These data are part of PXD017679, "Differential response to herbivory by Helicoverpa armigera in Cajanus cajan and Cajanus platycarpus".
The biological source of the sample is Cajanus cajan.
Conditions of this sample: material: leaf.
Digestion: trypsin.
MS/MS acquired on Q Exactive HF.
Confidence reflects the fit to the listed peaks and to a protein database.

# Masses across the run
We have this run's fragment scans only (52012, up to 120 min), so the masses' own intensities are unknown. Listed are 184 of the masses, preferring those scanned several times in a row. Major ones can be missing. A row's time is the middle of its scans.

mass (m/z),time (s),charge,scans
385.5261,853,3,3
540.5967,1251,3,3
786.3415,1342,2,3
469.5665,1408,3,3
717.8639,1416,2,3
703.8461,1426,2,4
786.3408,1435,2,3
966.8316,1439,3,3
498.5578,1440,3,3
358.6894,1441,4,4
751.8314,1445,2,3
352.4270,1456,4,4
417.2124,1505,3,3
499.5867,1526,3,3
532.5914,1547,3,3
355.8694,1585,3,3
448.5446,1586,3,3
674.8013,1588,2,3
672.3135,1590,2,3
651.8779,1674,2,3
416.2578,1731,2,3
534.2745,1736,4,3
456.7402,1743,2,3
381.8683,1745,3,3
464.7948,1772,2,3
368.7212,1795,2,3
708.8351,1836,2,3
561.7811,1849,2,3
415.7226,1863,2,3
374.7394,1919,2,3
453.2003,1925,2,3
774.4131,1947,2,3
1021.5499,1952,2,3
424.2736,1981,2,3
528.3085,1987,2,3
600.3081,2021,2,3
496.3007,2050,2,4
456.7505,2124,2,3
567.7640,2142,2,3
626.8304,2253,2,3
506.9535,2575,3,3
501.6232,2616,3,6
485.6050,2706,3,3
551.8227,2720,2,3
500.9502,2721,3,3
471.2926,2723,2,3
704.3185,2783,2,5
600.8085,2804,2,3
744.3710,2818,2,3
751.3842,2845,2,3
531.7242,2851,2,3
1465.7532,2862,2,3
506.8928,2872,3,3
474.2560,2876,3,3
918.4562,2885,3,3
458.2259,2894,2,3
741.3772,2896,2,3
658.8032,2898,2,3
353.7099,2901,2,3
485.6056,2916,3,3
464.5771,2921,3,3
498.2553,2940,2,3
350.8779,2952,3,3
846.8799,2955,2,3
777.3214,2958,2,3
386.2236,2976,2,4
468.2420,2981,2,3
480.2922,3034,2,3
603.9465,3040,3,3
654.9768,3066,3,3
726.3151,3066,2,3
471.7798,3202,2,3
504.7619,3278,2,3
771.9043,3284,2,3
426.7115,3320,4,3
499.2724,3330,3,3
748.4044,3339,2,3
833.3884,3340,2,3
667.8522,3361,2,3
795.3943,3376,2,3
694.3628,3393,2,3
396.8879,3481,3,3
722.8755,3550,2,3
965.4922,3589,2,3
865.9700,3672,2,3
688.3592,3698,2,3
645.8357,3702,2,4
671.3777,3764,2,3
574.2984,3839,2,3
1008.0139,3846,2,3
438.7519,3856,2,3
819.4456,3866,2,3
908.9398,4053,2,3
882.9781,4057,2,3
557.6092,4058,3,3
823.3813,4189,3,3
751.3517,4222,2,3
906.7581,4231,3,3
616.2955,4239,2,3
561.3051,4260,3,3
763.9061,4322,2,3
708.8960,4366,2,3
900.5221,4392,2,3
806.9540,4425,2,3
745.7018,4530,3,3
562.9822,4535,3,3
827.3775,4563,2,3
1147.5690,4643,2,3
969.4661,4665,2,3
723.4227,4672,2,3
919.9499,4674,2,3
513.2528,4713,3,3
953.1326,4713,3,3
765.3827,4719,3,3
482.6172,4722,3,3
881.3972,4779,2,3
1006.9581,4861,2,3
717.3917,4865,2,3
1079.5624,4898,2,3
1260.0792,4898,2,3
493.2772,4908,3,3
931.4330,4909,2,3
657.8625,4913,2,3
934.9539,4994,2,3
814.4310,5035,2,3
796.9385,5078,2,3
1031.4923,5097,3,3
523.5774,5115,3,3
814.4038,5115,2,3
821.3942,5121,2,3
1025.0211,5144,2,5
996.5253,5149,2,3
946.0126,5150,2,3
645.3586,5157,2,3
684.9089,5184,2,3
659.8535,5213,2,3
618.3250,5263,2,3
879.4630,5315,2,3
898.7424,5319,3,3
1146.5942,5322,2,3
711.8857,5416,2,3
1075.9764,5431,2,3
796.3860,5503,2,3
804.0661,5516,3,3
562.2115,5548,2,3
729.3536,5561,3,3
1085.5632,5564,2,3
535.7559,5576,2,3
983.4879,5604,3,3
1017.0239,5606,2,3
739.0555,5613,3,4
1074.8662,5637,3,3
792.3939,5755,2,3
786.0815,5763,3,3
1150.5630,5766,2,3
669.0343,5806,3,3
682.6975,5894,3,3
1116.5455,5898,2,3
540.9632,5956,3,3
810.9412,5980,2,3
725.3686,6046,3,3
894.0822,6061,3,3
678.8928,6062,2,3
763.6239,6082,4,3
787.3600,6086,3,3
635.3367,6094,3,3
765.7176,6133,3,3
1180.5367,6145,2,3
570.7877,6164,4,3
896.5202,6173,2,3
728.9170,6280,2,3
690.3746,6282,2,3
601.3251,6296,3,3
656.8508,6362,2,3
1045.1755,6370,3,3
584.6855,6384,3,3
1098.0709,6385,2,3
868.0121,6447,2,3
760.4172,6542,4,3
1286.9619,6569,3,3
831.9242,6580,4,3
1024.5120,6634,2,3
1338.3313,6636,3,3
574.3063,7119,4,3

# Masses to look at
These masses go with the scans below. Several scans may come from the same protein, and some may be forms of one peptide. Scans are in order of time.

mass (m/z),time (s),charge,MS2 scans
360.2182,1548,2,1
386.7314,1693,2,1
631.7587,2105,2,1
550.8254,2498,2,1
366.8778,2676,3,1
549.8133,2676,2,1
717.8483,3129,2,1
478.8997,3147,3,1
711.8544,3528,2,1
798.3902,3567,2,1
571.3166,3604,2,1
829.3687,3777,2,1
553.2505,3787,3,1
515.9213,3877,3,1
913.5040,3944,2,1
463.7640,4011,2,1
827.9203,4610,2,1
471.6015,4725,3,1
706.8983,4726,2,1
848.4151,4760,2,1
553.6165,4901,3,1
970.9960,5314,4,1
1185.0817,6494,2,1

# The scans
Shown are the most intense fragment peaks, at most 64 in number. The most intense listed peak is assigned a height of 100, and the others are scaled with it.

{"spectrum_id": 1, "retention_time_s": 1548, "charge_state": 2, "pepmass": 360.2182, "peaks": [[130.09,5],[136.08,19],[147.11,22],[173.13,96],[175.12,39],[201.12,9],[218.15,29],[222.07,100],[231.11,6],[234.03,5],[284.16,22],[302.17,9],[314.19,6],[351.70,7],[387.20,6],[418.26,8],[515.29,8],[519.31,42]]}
Possible identities:
1. TVTSLAK (likely)
Protein: Eukaryotic translation initiation factor 3 subunit I (KK1_012440, A0A151TGP4), if the peptide is right
Peak identities: {"y1 +K": 147.11, "y2 +A": 218.15, "y4 +SL": 418.26, "y5 +T": 519.31, "b2 +TV": 201.12, "b3 +T": 302.17, "y1-NH3": 130.09, "b3-H2O": 284.16, "a2": 173.13, "precursor-NH3++": 351.70}

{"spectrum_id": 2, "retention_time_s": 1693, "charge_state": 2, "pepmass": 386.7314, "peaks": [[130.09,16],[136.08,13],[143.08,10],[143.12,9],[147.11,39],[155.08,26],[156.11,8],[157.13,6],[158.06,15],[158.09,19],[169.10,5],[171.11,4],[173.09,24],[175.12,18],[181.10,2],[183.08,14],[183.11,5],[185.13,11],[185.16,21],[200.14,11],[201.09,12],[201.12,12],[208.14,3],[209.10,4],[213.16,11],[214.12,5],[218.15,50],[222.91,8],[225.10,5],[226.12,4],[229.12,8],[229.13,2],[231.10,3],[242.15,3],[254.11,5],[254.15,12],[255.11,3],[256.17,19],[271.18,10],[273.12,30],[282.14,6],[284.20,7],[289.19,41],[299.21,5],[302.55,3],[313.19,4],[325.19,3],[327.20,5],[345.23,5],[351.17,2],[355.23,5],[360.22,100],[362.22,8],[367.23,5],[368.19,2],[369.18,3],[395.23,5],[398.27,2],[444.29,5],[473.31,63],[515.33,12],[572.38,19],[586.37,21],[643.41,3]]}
Possible identities:
1. EAVIAAAK (confident)
Protein: transketolase (KK1_031309, A0A151RWZ7)
Peak identities: {"y1 +K": 147.11, "y2 +A": 218.15, "y3 +A": 289.19, "y4 +A": 360.22, "y5 +I": 473.31, "y6 +V": 572.38, "y7 +A": 643.41, "b2 +EA": 201.09, "y1-NH3": 130.09, "y2-H2O": 200.14, "y2-NH3": 201.12, "y3-H2O": 271.18, "b2-H2O": 183.08, "b3-H2O": 282.14, "b4-H2O": 395.23, "a2": 173.09, "int AA": 143.08, "int AV-CO": 143.12, "int IA-CO": 157.13, "int AV": 171.11, "int IA": 185.13, "int VI-CO": 185.16, "int VI": 213.16, "int AAA": 214.12, "int IAA": 256.17, "int AVI": 284.20, "int IAAA": 327.20, "int AVIA": 355.23}

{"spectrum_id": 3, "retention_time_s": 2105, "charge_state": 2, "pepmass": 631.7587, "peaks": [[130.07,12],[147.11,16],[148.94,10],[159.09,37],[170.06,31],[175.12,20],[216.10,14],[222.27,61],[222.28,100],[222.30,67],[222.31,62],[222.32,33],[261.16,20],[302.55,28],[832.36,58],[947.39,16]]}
Possible identities:
1. WEDPEC[Carbamidomethyl]ANGGK (probable)
Protein: Eukaryotic translation initiation factor isoform 4E (KK1_002832, A0A151SPB6)
Peak identities: {"y1 +K": 147.11, "y3 +GG": 261.16, "y8": 832.36, "y9 +D": 947.39, "imm W": 159.09}

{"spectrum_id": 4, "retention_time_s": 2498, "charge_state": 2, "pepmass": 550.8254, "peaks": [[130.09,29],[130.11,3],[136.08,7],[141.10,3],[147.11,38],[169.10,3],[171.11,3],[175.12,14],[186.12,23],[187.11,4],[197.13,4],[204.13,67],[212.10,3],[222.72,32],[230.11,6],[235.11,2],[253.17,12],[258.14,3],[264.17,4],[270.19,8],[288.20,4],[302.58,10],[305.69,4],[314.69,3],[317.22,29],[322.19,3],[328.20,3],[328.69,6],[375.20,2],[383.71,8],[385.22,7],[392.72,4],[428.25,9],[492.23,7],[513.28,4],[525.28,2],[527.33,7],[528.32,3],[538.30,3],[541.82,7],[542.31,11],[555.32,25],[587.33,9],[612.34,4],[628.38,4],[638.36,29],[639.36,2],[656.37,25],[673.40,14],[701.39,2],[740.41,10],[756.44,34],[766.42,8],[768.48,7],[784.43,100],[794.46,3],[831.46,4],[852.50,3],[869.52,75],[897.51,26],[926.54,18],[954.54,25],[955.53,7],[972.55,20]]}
Possible identities:
1. LRDGLTQLGK (confident)
Protein: 14 kDa zinc-binding protein (KK1_037865, A0A151RE68)
Peak identities: {"y1 +K": 147.11, "y2 +G": 204.13, "y3 +L": 317.22, "y8": 831.46, "b2 +LR": 270.19, "b3 +D": 385.22, "b5 +GL": 555.32, "b6 +T": 656.37, "b6++": 328.69, "b7 +Q": 784.43, "b7++": 392.72, "b8 +L": 897.51, "b9 +G": 954.54, "y1-NH3": 130.09, "y2-H2O": 186.12, "y2-NH3": 187.11, "y4-NH3": 428.25, "y5-H2O": 528.32, "b2-NH3": 253.17, "b5-NH3": 538.30, "b6-H2O": 638.36, "b7-H2O": 766.42, "b7-H2O++": 383.71, "a5": 527.33, "a6": 628.38, "a7": 756.44, "a8": 869.52, "a9": 926.54, "precursor-H2O++": 541.82, "precursor-NH3++": 542.31, "int GL": 171.11, "int TQ-H2O": 212.10, "int TQ": 230.11}

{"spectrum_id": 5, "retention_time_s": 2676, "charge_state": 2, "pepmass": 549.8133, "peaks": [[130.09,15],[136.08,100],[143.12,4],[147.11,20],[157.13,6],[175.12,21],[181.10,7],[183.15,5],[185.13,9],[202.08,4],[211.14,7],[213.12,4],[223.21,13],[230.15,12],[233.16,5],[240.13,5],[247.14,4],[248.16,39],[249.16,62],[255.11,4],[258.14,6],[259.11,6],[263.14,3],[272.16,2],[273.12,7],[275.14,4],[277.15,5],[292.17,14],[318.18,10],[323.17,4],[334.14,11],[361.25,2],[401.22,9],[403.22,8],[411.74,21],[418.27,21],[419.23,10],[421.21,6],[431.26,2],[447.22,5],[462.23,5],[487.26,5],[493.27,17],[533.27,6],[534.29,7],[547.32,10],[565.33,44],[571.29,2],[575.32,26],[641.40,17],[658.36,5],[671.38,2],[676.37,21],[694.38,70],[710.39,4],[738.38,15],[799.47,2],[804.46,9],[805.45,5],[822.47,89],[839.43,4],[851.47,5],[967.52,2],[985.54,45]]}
Possible identities:
1. IYKEFGITK (confident)
Protein: transketolase (KK1_031309, A0A151RWZ7)
Peak identities: {"y1 +K": 147.11, "y2 +T": 248.16, "y3 +I": 361.25, "y4 +G": 418.27, "y5 +F": 565.33, "y6 +E": 694.38, "y7 +K": 822.47, "y7++": 411.74, "y8 +Y": 985.54, "y8++": 493.27, "b2 +IY": 277.15, "b4 +KE": 534.29, "b6 +FG": 738.38, "b7 +I": 851.47, "y1-NH3": 130.09, "y2-H2O": 230.15, "y5-H2O": 547.32, "y6-H2O": 676.37, "y7-H2O": 804.46, "y7-NH3": 805.45, "y7-NH3++": 403.22, "y8-H2O": 967.52, "a2": 249.16, "a6": 710.39, "int KE-H2O": 240.13, "int KE": 258.14, "int GIT": 272.16, "int YK": 292.17, "int EFG": 334.14, "int FGIT": 419.23, "int YKE": 421.21, "int EFGI": 447.22, "int KEFG": 462.23, "imm Y": 136.08}

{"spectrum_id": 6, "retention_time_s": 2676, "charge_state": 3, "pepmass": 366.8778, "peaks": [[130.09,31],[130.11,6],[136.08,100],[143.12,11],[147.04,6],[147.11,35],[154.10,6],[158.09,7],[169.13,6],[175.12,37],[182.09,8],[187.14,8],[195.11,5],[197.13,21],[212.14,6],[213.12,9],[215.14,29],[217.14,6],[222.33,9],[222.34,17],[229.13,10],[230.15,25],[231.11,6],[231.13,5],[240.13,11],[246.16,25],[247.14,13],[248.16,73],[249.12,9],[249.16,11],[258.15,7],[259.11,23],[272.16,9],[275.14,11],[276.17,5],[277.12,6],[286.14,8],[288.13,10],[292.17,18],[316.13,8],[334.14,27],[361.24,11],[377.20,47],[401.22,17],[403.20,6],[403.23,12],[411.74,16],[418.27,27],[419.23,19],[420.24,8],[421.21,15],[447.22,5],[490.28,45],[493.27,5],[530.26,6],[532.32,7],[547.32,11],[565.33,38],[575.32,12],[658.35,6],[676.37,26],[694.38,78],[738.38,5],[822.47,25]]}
Same neutral mass as scan 5, in a different charge state and at about the same time. Recurring here: that scan's y2, y3, y4, y5, y6, y7, y7++ and y8++.
Possible identities:
1. IYKEFGITK (confident)
Protein: transketolase (KK1_031309, A0A151RWZ7)
Peak identities: {"y1 +K": 147.11, "y2 +T": 248.16, "y3 +I": 361.24, "y4 +G": 418.27, "y5 +F": 565.33, "y6 +E": 694.38, "y7 +K": 822.47, "y7++": 411.74, "y8++ +Y": 493.27, "b6": 738.38, "y1-NH3": 130.09, "y2-H2O": 230.15, "y2-NH3": 231.13, "y5-H2O": 547.32, "y6-H2O": 676.37, "y7-NH3++": 403.23, "a2": 249.16, "int IT-CO": 187.14, "int IT-H2O": 197.13, "int IT": 215.14, "int KE-H2O": 240.13, "int EF-CO": 249.12, "int KE": 258.15, "int EF-H2O": 259.11, "int GIT": 272.16, "int EF": 277.12, "int YK": 292.17, "int EFG-H2O": 316.13, "int EFG": 334.14, "int YKE-H2O": 403.20, "int YKE": 421.21, "int EFGI": 447.22, "imm Y": 136.08}

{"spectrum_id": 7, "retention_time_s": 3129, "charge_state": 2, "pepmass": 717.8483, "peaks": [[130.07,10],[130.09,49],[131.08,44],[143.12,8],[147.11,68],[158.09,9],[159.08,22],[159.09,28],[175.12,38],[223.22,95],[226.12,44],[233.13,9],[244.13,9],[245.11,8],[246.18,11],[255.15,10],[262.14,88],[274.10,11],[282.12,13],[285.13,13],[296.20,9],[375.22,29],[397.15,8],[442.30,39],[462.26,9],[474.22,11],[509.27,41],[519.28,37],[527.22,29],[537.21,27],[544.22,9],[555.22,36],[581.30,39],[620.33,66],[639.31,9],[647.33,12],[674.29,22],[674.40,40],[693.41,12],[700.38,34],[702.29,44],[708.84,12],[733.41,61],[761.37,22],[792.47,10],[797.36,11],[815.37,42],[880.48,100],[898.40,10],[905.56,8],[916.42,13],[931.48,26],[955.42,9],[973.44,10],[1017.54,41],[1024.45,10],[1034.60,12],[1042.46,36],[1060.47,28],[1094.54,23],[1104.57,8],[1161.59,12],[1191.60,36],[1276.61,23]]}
Possible identities:
1. SADGSHFLTGSLDK (confident)
Protein: Eukaryotic translation initiation factor 3 subunit I (KK1_012440, A0A151TGP4)
Peak identities: {"y1 +K": 147.11, "y2 +D": 262.14, "y3 +L": 375.22, "y4 +S": 462.26, "y5 +G": 519.28, "y6 +T": 620.33, "y7 +L": 733.41, "y8 +F": 880.48, "y9 +H": 1017.54, "y9++": 509.27, "y10 +S": 1104.57, "y11 +G": 1161.59, "y11++": 581.30, "y12 +D": 1276.61, "b2 +SA": 159.08, "b3 +D": 274.10, "b6 +GSH": 555.22, "b7 +F": 702.29, "b8 +L": 815.37, "b9 +T": 916.42, "b10 +G": 973.44, "b11 +S": 1060.47, "y1-NH3": 130.09, "y2-H2O": 244.13, "y2-NH3": 245.11, "b6-H2O": 537.21, "b8-H2O": 797.36, "b9-H2O": 898.40, "b11-H2O": 1042.46, "a2": 131.08, "a6": 527.22, "a7": 674.29, "precursor-H2O++": 708.84, "int GSH": 282.12, "int HF": 285.13, "int DGSH": 397.15}
Apparently also in the isolation window: WSQELVNHPVVK (2+, m/z 718.39): y2 246.18, y4 442.30, y6 693.41, y7 792.47, y8 905.56, y9 1034.60

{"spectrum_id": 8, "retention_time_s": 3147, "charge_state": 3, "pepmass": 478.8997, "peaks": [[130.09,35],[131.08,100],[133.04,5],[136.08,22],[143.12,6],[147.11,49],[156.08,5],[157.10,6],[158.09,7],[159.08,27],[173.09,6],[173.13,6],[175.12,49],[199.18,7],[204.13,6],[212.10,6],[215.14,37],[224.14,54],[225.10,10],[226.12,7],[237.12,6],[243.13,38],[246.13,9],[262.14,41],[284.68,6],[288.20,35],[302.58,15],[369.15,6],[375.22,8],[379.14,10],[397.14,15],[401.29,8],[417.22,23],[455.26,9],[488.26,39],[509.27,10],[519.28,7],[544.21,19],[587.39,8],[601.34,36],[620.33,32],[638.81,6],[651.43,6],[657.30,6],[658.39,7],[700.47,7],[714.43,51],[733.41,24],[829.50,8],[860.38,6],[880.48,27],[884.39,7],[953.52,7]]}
Same neutral mass as scan 7, at another charge and at about the same time. Shared peaks include scan 7's y1, y2, y3, y5, y6, y7, y8 and y9++.
Possible identities:
1. SADGSHFLTGSLDK (confident)
Protein: Eukaryotic translation initiation factor 3 subunit I (KK1_012440, A0A151TGP4)
Peak identities: {"y1 +K": 147.11, "y2 +D": 262.14, "y3 +L": 375.22, "y5 +GS": 519.28, "y6 +T": 620.33, "y7 +L": 733.41, "y8 +F": 880.48, "y9++ +H": 509.27, "y12++ +DGS": 638.81, "b2 +SA": 159.08, "y1-NH3": 130.09, "a2": 131.08, "int DGSH": 397.14}

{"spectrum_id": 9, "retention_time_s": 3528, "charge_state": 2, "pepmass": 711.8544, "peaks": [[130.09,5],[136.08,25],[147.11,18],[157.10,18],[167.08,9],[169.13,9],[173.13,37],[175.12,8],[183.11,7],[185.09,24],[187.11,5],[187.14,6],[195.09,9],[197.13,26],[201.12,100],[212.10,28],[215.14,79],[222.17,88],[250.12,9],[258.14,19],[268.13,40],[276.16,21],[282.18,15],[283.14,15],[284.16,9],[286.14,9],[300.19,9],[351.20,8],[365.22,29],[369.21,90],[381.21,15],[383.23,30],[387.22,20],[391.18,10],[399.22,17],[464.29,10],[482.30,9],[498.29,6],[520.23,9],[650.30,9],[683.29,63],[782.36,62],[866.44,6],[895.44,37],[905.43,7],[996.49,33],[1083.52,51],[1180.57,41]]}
Possible identities:
1. EIPSTIVYEDEK (confident)
Protein: 14 kDa zinc-binding protein (KK1_037865, A0A151RE68)
Peak identities: {"y1 +K": 147.11, "y2 +E": 276.16, "y3 +D": 391.18, "y4 +E": 520.23, "y5 +Y": 683.29, "y6 +V": 782.36, "y7 +I": 895.44, "y8 +T": 996.49, "y9 +S": 1083.52, "y10 +P": 1180.57, "y1-NH3": 130.09, "y2-H2O": 258.14, "a2": 215.14, "int PST-H2O": 268.13, "int PST": 286.14, "int IPST": 399.22, "int PSTIV": 498.29, "imm Y": 136.08}

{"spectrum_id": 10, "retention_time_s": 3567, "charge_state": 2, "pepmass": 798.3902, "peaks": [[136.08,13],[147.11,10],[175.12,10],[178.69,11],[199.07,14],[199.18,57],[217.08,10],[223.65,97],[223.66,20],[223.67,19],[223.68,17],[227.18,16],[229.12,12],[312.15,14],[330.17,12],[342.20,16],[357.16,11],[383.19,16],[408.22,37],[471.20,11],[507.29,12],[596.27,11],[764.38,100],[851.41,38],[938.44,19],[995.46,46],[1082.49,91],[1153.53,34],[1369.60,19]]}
Possible identities:
1. ILDTASGSSPC[Carbamidomethyl]VNFK (confident)
Protein: NAD(+) diphosphatase (KK1_046837, A0A151UGE9)
Peak identities: {"y1 +K": 147.11, "y3 +NF": 408.22, "y4 +V": 507.29, "y6 +PC[Carbamidomethyl]": 764.38, "y7 +S": 851.41, "y8 +S": 938.44, "y9 +G": 995.46, "y10 +S": 1082.49, "y11 +A": 1153.53, "y13 +DT": 1369.60, "b2 +IL": 227.18, "b3 +D": 342.20, "a2": 199.18, "int DT-H2O": 199.07, "int DT": 217.08, "int LD": 229.12, "int LDT-H2O": 312.15, "int LDT": 330.17, "int PC[Carbamidomethyl]V": 357.16, "int PC[Carbamidomethyl]VN": 471.20}

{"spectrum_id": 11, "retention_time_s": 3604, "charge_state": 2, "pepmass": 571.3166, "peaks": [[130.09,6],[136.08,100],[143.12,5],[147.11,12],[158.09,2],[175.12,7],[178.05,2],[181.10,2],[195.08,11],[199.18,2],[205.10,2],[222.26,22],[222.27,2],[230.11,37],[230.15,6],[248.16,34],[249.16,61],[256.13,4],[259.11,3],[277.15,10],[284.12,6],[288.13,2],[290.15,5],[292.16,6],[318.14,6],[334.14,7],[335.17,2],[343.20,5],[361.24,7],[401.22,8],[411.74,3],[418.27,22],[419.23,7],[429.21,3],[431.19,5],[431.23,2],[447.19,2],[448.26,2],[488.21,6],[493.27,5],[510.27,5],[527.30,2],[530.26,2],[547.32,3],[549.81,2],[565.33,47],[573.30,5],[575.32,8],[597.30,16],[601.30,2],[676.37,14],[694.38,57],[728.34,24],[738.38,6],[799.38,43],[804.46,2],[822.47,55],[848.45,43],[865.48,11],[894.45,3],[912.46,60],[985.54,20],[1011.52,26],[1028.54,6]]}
Possible identities:
1. [Carbamyl]-IYKEFGITK (possible)
2. IYK[Carbamyl]EFGITK (possible)
The peaks do not settle the modification site.
Protein: transketolase (KK1_031309, A0A151RWZ7)
Peak identities for the leading candidate: {"y1 +K": 147.11, "y2 +T": 248.16, "y3 +I": 361.24, "y4 +G": 418.27, "y5 +F": 565.33, "y6 +E": 694.38, "y7 +K": 822.47, "y7++": 411.74, "y8 +Y": 985.54, "y8++": 493.27, "b3 +[Carbamyl]-IYK": 448.26, "y1-NH3": 130.09, "y2-H2O": 230.15, "y5-H2O": 547.32, "y6-H2O": 676.37, "y7-H2O": 804.46, "b3-NH3": 431.23, "a2": 292.16, "int FG": 205.10, "int EFG": 334.14, "int FGIT": 419.23, "imm Y": 136.08}

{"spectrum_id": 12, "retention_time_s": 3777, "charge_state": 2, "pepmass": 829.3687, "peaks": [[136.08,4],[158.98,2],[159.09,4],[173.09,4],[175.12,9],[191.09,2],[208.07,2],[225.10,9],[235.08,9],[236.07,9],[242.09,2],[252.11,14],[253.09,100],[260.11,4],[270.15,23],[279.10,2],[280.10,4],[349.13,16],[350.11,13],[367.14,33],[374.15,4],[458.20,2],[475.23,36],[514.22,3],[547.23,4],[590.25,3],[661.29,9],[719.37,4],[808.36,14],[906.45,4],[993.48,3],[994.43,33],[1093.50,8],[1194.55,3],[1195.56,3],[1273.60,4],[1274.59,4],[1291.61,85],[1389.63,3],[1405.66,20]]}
Possible identities:
1. DHNPTVWFADNGER (confident)
Protein: Eukaryotic translation initiation factor 3 subunit I (KK1_012440, A0A151TGP4)
Peak identities: {"y1 +R": 175.12, "y4 +NGE": 475.23, "y5 +D": 590.25, "y6 +A": 661.29, "y7 +F": 808.36, "y8 +W": 994.43, "y9 +V": 1093.50, "y10 +T": 1194.55, "y11 +P": 1291.61, "y12 +N": 1405.66, "b2 +DH": 253.09, "b3 +N": 367.14, "y4-NH3": 458.20, "y11-H2O": 1273.60, "y11-NH3": 1274.59, "b2-H2O": 235.08, "b3-H2O": 349.13, "b3-NH3": 350.11, "b5-H2O": 547.23, "a2": 225.10, "int HN": 252.11, "imm W": 159.09}

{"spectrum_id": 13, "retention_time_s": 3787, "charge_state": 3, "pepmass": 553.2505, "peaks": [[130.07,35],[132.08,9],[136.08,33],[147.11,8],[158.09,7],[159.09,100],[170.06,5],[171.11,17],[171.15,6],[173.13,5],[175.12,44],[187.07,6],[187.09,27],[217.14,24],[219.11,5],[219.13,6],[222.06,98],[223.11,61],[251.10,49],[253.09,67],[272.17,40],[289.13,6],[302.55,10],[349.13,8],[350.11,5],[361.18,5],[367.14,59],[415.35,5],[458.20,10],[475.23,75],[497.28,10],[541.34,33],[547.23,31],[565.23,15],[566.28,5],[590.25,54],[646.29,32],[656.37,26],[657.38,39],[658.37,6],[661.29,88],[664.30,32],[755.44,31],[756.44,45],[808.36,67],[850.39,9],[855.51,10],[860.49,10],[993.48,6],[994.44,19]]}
Same neutral mass as scan 12, at another charge and at about the same time. Shared peaks include scan 12's b2, b3, y1, y4, y5, y6, y7 and y8.
Possible identities:
1. DHNPTVWFADNGER (confident)
Protein: Eukaryotic translation initiation factor 3 subunit I (KK1_012440, A0A151TGP4)
Peak identities: {"y1 +R": 175.12, "y3 +GE": 361.18, "y4 +N": 475.23, "y5 +D": 590.25, "y6 +A": 661.29, "y7 +F": 808.36, "y8 +W": 994.44, "b2 +DH": 253.09, "b3 +N": 367.14, "b5 +PT": 565.23, "b6 +V": 664.30, "b7 +W": 850.39, "y1-NH3": 158.09, "y4-NH3": 458.20, "b3-H2O": 349.13, "b3-NH3": 350.11, "b5-H2O": 547.23, "b6-H2O": 646.29, "int AD": 187.07, "int FA": 219.11, "imm W": 159.09}

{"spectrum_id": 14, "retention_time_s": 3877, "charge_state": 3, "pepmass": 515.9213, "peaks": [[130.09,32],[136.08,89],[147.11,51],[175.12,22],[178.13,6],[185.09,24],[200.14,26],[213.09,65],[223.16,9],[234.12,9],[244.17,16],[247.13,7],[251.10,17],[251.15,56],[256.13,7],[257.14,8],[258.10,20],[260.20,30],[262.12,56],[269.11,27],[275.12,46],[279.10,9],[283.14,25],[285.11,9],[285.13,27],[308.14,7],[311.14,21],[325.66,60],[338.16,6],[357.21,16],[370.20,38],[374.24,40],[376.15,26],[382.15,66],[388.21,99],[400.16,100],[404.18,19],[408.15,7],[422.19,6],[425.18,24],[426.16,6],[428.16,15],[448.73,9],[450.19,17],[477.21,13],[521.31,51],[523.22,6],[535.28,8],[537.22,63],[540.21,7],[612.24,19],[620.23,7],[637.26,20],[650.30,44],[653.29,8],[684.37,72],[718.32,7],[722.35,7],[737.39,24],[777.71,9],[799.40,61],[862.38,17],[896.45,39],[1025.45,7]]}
Possible identities:
1. LHHFDPDYFNIK (confident)
Protein: Eukaryotic translation initiation factor 3 subunit I (KK1_012440, A0A151TGP4)
Peak identities: {"y1 +K": 147.11, "y2 +I": 260.20, "y3 +N": 374.24, "y4 +F": 521.31, "y5 +Y": 684.37, "y6 +D": 799.40, "y7 +P": 896.45, "y7++": 448.73, "b2 +LH": 251.15, "b3 +H": 388.21, "b4 +F": 535.28, "b5 +D": 650.30, "b5++": 325.66, "b7 +PD": 862.38, "b8 +Y": 1025.45, "y1-NH3": 130.09, "y3-NH3": 357.21, "b3-H2O": 370.20, "a2": 223.16, "int DP-CO": 185.09, "int DP": 213.09, "int FN-CO": 234.12, "int HH-CO": 247.13, "int DY-CO": 251.10, "int HF-CO": 257.14, "int FN": 262.12, "int HH": 275.12, "int DY": 279.10, "int YF-CO": 283.14, "int HF": 285.13, "int YF": 311.14, "int PDY": 376.15, "int HFD": 400.16, "int HHF": 422.19, "int YFN": 425.18, "int DYF": 426.16, "int PDYF": 523.22, "int HHFD": 537.22, "int DYFN": 540.21, "int PDYFN": 637.26, "imm Y": 136.08}

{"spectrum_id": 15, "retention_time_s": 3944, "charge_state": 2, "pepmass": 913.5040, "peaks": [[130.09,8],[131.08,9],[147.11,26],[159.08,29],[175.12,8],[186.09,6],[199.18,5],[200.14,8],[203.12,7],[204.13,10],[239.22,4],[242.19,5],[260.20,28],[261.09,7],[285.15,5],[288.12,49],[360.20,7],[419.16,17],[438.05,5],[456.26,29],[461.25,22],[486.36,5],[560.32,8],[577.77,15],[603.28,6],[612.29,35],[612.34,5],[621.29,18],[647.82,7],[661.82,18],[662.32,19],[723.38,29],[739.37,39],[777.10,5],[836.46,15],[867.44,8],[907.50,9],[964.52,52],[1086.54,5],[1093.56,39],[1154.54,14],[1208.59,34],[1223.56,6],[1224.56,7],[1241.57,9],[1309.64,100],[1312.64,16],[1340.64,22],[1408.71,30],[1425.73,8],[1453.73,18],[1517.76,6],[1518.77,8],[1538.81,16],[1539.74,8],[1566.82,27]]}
Possible identities:
1. IARDPADQTGESVLLIK (confident)
Protein: Eukaryotic translation initiation factor 3 subunit I (KK1_012440, A0A151TGP4)
Peak identities: {"y1 +K": 147.11, "y2 +I": 260.20, "y4 +LL": 486.36, "b4": 456.26, "b7 +PAD": 739.37, "b8 +Q": 867.44, "b11 +TGE": 1154.54, "b11++": 577.77, "b12 +S": 1241.57, "b12++": 621.29, "b13 +V": 1340.64, "b14 +L": 1453.73, "b15 +L": 1566.82, "y1-NH3": 130.09, "y2-H2O": 242.19, "b12-H2O": 1223.56, "b12-H2O++": 612.29, "b13-H2O++": 661.82, "a14": 1425.73, "a15": 1538.81, "b13-H2O++ iso1": 662.32, "b12-H2O iso1": 1224.56}
Apparently also in the isolation window: SAEMVTDEGAIYVTANR (2+, m/z 913.93): b2 159.08, y1 175.12, b3 288.12, y3 360.20, b4 419.16, y4 461.25, y5 560.32, y6 723.38, y7 836.46, y8 907.50, y9 964.52, y10 1093.56, y11 1208.59, y12 1309.64, y13 1408.71, y14 1539.74

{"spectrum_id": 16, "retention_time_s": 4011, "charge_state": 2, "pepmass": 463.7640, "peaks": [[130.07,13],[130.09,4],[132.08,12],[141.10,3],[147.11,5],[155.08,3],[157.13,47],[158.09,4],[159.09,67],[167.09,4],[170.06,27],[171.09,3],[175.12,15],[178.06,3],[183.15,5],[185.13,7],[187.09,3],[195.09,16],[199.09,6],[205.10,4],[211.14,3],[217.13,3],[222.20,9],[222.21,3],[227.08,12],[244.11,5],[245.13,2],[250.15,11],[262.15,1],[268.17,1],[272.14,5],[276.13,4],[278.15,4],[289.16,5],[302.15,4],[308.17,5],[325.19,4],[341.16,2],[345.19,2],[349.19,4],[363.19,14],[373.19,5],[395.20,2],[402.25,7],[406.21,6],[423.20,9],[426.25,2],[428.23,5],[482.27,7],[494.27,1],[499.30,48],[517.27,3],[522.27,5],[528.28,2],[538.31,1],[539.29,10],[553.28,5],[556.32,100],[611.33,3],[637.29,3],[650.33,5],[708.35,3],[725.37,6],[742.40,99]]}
Possible identities:
1. AIWGPLNR (confident)
Protein: Eukaryotic translation initiation factor 3 subunit I (KK1_012440, A0A151TGP4)
Peak identities: {"y1 +R": 175.12, "y2 +N": 289.16, "y3 +L": 402.25, "y4 +P": 499.30, "y4++": 250.15, "y5 +G": 556.32, "y6 +W": 742.40, "b2 +AI": 185.13, "b4 +WG": 428.23, "y1-NH3": 158.09, "y2-NH3": 272.14, "y4-NH3": 482.27, "y5-NH3": 539.29, "y6-NH3": 725.37, "y6-NH3++": 363.19, "a2": 157.13, "int GP": 155.08, "int PL-CO": 183.15, "int PL": 211.14, "int WG": 244.11, "int GPL": 268.17, "int PLN": 325.19, "int WGP": 341.16, "imm W": 159.09}
Apparently also in the isolation window: GHIDVDTPFGAMK (3+, m/z 463.23): y1 147.11, b2 195.09, y2 278.15, b3 308.17, y3 349.19, y4 406.21, b4 423.20, b5 522.27, y5 553.28, b6 637.29, y6 650.33

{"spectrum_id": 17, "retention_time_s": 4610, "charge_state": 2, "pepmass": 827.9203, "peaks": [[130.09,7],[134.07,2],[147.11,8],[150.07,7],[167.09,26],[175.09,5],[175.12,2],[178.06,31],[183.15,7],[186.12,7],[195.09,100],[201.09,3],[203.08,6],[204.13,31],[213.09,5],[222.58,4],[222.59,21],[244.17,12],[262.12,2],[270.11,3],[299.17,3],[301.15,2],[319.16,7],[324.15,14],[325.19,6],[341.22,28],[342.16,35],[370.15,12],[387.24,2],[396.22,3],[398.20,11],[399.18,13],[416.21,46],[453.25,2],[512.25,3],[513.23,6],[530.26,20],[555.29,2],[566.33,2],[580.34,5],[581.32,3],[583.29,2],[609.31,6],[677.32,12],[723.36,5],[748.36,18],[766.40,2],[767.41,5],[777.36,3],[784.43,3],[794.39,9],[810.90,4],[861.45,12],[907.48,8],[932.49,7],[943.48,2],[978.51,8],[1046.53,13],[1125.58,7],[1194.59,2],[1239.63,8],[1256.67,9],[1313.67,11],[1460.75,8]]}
Possible identities:
1. GHFGPINALAFNPDGK (confident)
Protein: Eukaryotic translation initiation factor 3 subunit I (KK1_012440, A0A151TGP4)
Peak identities: {"y1 +K": 147.11, "y2 +G": 204.13, "y3 +D": 319.16, "y4 +P": 416.21, "y5 +N": 530.26, "y6 +F": 677.32, "y7 +A": 748.36, "y8 +L": 861.45, "y9 +A": 932.49, "y10 +N": 1046.53, "y12 +PI": 1256.67, "y13 +G": 1313.67, "y14 +F": 1460.75, "b2 +GH": 195.09, "b3 +F": 342.16, "b4 +G": 399.18, "b6 +PI": 609.31, "b7 +N": 723.36, "b8 +A": 794.39, "b9 +L": 907.48, "b10 +A": 978.51, "b11 +F": 1125.58, "b12 +N": 1239.63, "y1-NH3": 130.09, "y2-H2O": 186.12, "y3-H2O": 301.15, "y4-H2O": 398.20, "y5-H2O": 512.25, "y5-NH3": 513.23, "b3-H2O": 324.15, "b8-NH3": 777.36, "a2": 167.09, "a6": 581.32, "a8": 766.40, "int PD": 213.09, "int FN": 262.12, "int PDG": 270.11, "int INA": 299.17, "int PIN": 325.19, "int PINA": 396.22, "int PINALA": 580.34}

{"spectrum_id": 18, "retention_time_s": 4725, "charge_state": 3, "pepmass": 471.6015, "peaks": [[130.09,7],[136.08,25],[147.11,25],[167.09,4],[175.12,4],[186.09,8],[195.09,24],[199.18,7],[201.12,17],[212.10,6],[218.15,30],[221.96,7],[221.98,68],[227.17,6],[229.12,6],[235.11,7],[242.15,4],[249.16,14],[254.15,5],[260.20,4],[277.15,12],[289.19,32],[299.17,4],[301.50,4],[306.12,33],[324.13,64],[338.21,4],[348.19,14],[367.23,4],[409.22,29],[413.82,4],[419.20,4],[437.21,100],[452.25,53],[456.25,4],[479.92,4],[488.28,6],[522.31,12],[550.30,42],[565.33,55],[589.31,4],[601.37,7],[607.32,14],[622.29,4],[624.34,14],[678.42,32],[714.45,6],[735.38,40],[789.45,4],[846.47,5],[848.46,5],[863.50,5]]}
Possible identities:
1. HGEILGQLLYAAK (confident)
Protein: 14 kDa zinc-binding protein (KK1_037865, A0A151RE68)
Peak identities: {"y1 +K": 147.11, "y2 +A": 218.15, "y3 +A": 289.19, "y4 +Y": 452.25, "y5 +L": 565.33, "y6 +L": 678.42, "y8 +GQ": 863.50, "b2 +HG": 195.09, "b3 +E": 324.13, "b4 +I": 437.21, "b5 +L": 550.30, "b6 +G": 607.32, "b7 +Q": 735.38, "b8 +L": 848.46, "y1-NH3": 130.09, "y2-NH3": 201.12, "y7-NH3": 789.45, "y8-NH3": 846.47, "b3-H2O": 306.12, "b4-H2O": 419.20, "b6-H2O": 589.31, "a2": 167.09, "a4": 409.22, "a5": 522.31, "int GQ": 186.09, "int IL-CO": 199.18, "int IL": 227.17, "int YA": 235.11, "int QL": 242.15, "int LY-CO": 249.16, "int LY": 277.15, "int LGQ": 299.17, "int LYA": 348.19, "imm Y": 136.08}

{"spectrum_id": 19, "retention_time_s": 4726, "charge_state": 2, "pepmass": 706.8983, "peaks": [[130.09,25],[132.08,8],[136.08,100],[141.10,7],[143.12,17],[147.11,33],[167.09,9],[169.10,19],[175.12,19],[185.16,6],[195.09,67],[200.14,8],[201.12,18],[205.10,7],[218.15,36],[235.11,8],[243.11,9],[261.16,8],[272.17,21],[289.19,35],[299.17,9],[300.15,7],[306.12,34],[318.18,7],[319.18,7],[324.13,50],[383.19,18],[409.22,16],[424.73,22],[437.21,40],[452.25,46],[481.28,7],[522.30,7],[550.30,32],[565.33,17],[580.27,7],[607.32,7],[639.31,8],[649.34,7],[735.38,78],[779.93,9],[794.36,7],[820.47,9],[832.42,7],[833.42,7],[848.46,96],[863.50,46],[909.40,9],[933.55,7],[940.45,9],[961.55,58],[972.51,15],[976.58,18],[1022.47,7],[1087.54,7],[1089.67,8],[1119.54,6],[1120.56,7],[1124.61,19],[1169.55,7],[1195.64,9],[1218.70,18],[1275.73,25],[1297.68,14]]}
The same neutral mass as scan 18, in a different charge state and at about the same time. Shared peaks include that scan's b7, b8, y1, y2, y3, y4, y5 and y8.
Possible identities:
1. HGEILGQLLYAAK (confident)
Protein: 14 kDa zinc-binding protein (KK1_037865, A0A151RE68)
Peak identities: {"y1 +K": 147.11, "y2 +A": 218.15, "y3 +A": 289.19, "y4 +Y": 452.25, "y5 +L": 565.33, "y8 +GQL": 863.50, "y9 +L": 976.58, "y10 +I": 1089.67, "y11 +E": 1218.70, "y12 +G": 1275.73, "b2 +HG": 195.09, "b3 +E": 324.13, "b4 +I": 437.21, "b5 +L": 550.30, "b6 +G": 607.32, "b7 +Q": 735.38, "b8 +L": 848.46, "b8++": 424.73, "b9 +L": 961.55, "b9++": 481.28, "b10 +Y": 1124.61, "b11 +A": 1195.64, "y1-NH3": 130.09, "y2-H2O": 200.14, "y2-NH3": 201.12, "b3-H2O": 306.12, "a2": 167.09, "a4": 409.22, "a5": 522.30, "a8": 820.47, "a9": 933.55, "int YA": 235.11, "int LGQ": 299.17, "int GEI": 300.15, "imm Y": 136.08}

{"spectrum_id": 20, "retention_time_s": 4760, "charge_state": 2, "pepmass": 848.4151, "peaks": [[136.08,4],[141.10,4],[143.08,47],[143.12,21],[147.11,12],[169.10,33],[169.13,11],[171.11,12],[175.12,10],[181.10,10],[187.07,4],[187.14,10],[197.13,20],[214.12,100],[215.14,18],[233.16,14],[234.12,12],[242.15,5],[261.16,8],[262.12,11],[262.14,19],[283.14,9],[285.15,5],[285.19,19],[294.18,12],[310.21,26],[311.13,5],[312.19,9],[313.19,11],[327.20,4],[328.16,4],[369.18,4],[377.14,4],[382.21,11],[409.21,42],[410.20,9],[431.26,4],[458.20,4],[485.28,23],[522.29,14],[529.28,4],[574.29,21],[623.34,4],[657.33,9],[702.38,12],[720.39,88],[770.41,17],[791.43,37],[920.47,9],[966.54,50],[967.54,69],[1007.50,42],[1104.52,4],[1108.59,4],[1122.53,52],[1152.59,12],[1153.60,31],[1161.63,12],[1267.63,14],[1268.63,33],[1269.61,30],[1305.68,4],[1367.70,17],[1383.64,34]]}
Possible identities:
1. AAAVNFDSEAPTIFDK (confident)
Protein: 14 kDa zinc-binding protein (KK1_037865, A0A151RE68)
Peak identities: {"y1 +K": 147.11, "y2 +D": 262.14, "y3 +F": 409.21, "y4 +I": 522.29, "y5 +T": 623.34, "y6 +P": 720.39, "y7 +A": 791.43, "y8 +E": 920.47, "y9 +S": 1007.50, "y10 +D": 1122.53, "y11 +F": 1269.61, "y12 +N": 1383.64, "b2 +AA": 143.08, "b3 +A": 214.12, "b4 +V": 313.19, "y6-H2O": 702.38, "y10-H2O": 1104.52, "b5-NH3": 410.20, "a4": 285.19, "int AP-CO": 141.10, "int AV-CO": 143.12, "int AP": 169.10, "int AV": 171.11, "int TI-CO": 187.14, "int TI-H2O": 197.13, "int TI": 215.14, "int IF-CO": 233.16, "int NF-CO": 234.12, "int AAV": 242.15, "int IF": 261.16, "int NF": 262.12, "int AVN": 285.15, "int PTI-H2O": 294.18, "int PTI": 312.19, "int NFD": 377.14, "int PTIFD": 574.29}

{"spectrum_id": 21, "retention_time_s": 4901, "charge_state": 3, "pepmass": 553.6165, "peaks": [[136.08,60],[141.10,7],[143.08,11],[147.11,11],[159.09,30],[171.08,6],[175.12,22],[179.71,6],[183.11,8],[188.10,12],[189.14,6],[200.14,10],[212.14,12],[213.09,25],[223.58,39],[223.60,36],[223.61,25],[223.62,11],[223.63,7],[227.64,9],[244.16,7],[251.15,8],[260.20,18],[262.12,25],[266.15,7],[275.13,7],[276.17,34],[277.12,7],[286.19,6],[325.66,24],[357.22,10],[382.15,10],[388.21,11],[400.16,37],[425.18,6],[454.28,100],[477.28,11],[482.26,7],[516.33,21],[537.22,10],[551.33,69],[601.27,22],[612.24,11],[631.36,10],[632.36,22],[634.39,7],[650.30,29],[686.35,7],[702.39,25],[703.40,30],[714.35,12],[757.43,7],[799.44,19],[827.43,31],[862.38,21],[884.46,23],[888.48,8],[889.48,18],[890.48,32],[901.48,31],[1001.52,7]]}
Against scan 14, this peptide measures about 113.09 Da heavier. The peaks in common include scan 14's b2, b3, b5, b5++ and b7. Shifted by that mass: that scan's y1 to 260.20 (y2 here), y4 to 634.39 (y5 here).
Possible identities:
1. LHHFDPDYFNIKI (confident)
Protein: Eukaryotic translation initiation factor 3 subunit I (KK1_012440, A0A151TGP4)
Peak identities: {"y2 +KI": 260.20, "y4++ +NI": 244.16, "y5 +F": 634.39, "b2 +LH": 251.15, "b3 +H": 388.21, "b5 +FD": 650.30, "b5++": 325.66, "b7 +PD": 862.38, "imm Y": 136.08}

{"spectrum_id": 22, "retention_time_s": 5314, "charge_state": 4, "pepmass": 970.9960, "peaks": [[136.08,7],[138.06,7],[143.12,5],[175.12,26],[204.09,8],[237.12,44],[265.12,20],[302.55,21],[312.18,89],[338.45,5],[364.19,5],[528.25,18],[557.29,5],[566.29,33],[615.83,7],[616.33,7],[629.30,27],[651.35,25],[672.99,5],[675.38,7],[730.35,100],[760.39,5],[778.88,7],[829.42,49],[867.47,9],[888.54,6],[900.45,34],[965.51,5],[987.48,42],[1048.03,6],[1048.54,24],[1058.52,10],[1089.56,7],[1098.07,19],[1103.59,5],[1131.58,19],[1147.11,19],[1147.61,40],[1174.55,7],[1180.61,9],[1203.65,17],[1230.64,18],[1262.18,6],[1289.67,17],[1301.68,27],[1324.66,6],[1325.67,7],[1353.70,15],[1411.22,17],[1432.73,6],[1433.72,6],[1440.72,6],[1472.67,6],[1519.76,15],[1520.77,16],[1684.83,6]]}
Possible identities:
1. TYVTERPVNAVAMSPLLDHVVLGGGQDASAVTTTDHR isolated at M+3 (confident)
Protein: Eukaryotic translation initiation factor 3 subunit I (KK1_012440, A0A151TGP4)
Peak identities: {"y1 +R": 175.12, "y2 +H": 312.18, "y4 +TD": 528.25, "y5 +T": 629.30, "y6 +T": 730.35, "y7 +V": 829.42, "y8 +A": 900.45, "y9 +S": 987.48, "y10 +A": 1058.52, "y15": 1472.67, "y17 +VL": 1684.83, "y26++": 1324.66, "b2 +TY": 265.12, "b3 +V": 364.19, "b10": 1131.58, "b10++": 566.29, "b11 +V": 1230.64, "b11++": 615.83, "b12 +A": 1301.68, "b12++": 651.35, "b13 +M": 1432.73, "b14 +S": 1519.76, "b14++": 760.39, "b19++": 1048.03, "b21++ +VV": 1147.11, "b22++ +L": 1203.65, "b10-H2O++": 557.29, "a2": 237.12, "a10": 1103.59, "int PLLDHV": 675.38, "imm Y": 136.08, "b11++ iso1": 616.33, "b19++ iso1": 1048.54, "b21++ iso1": 1147.61, "b14 iso1": 1520.77}

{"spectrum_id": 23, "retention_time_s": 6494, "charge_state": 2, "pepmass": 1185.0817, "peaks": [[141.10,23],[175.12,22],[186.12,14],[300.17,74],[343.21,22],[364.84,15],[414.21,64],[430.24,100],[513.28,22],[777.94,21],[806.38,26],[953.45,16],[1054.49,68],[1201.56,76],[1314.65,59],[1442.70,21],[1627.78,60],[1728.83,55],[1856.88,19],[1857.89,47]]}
Possible identities:
1. LWNVQTGQQLFTFNFDSPAR (confident)
Protein: Eukaryotic translation initiation factor 3 subunit I (KK1_012440, A0A151TGP4)
Peak identities: {"y1 +R": 175.12, "y3 +PA": 343.21, "y4 +S": 430.24, "y7 +NFD": 806.38, "y8 +F": 953.45, "y9 +T": 1054.49, "y10 +F": 1201.56, "y11 +L": 1314.65, "y12 +Q": 1442.70, "y14 +GQ": 1627.78, "y15 +T": 1728.83, "y16 +Q": 1856.88, "b2 +LW": 300.17, "b3 +N": 414.21, "b4 +V": 513.28}

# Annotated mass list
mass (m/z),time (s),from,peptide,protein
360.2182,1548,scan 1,TVTSLAK (uncertain),"Eukaryotic translation initiation factor 3 subunit I (A0A151TGP4), if the peptide is right"
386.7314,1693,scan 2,EAVIAAAK,transketolase (A0A151RWZ7)
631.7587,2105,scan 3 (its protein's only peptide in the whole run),WEDPEC[Carbamidomethyl]ANGGK,Eukaryotic translation initiation factor isoform 4E (A0A151SPB6) (rests on one peptide)
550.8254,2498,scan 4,LRDGLTQLGK,14 kDa zinc-binding protein (A0A151RE68)
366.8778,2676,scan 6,IYKEFGITK,transketolase (A0A151RWZ7)
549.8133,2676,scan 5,IYKEFGITK,transketolase (A0A151RWZ7)
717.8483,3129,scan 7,SADGSHFLTGSLDK,Eukaryotic translation initiation factor 3 subunit I (A0A151TGP4)
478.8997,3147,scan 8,SADGSHFLTGSLDK,Eukaryotic translation initiation factor 3 subunit I (A0A151TGP4)
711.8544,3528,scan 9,EIPSTIVYEDEK,14 kDa zinc-binding protein (A0A151RE68)
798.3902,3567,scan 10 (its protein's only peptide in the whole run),ILDTASGSSPC[Carbamidomethyl]VNFK,NAD(+) diphosphatase (A0A151UGE9) (rests on one peptide)
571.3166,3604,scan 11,[Carbamyl]-IYKEFGITK (site uncertain),transketolase (A0A151RWZ7)
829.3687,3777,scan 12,DHNPTVWFADNGER,Eukaryotic translation initiation factor 3 subunit I (A0A151TGP4)
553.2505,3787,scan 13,DHNPTVWFADNGER,Eukaryotic translation initiation factor 3 subunit I (A0A151TGP4)
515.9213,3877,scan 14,LHHFDPDYFNIK,Eukaryotic translation initiation factor 3 subunit I (A0A151TGP4)
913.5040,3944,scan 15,IARDPADQTGESVLLIK,Eukaryotic translation initiation factor 3 subunit I (A0A151TGP4)
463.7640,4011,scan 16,AIWGPLNR,Eukaryotic translation initiation factor 3 subunit I (A0A151TGP4)
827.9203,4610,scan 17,GHFGPINALAFNPDGK,Eukaryotic translation initiation factor 3 subunit I (A0A151TGP4)
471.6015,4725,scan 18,HGEILGQLLYAAK,14 kDa zinc-binding protein (A0A151RE68)
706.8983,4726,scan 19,HGEILGQLLYAAK,14 kDa zinc-binding protein (A0A151RE68)
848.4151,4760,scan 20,AAAVNFDSEAPTIFDK,14 kDa zinc-binding protein (A0A151RE68)
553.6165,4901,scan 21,LHHFDPDYFNIKI,Eukaryotic translation initiation factor 3 subunit I (A0A151TGP4)
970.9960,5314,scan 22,TYVTERPVNAVAMSPLLDHVVLGGGQDASAVTTTDHR isolated at M+3,Eukaryotic translation initiation factor 3 subunit I (A0A151TGP4)
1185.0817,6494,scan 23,LWNVQTGQQLFTFNFDSPAR,Eukaryotic translation initiation factor 3 subunit I (A0A151TGP4)

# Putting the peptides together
- Scans 2, 5, 6 and 11: 2 peptides of transketolase (KK1_031309, A0A151RWZ7). These scans cover residues 726-742 of its 745 residues.
- Scans 4, 9, 18, 19 and 20: 4 peptides of 14 kDa zinc-binding protein (KK1_037865, A0A151RE68). These scans cover residues 9-24, 29-40, 61-70 and 75-87 of its 131 residues.
- Scans 7, 8, 12, 13, 14, 15, 16, 17, 21, 22 and 23: 9 peptides of Eukaryotic translation initiation factor 3 subunit I (KK1_012440, A0A151TGP4). These scans cover residues 31-44, 78-97, 127-143, 152-159, 200-213, 228-264, 286-301 and 314-326 of its 326 residues. Scan 1 may belong here too.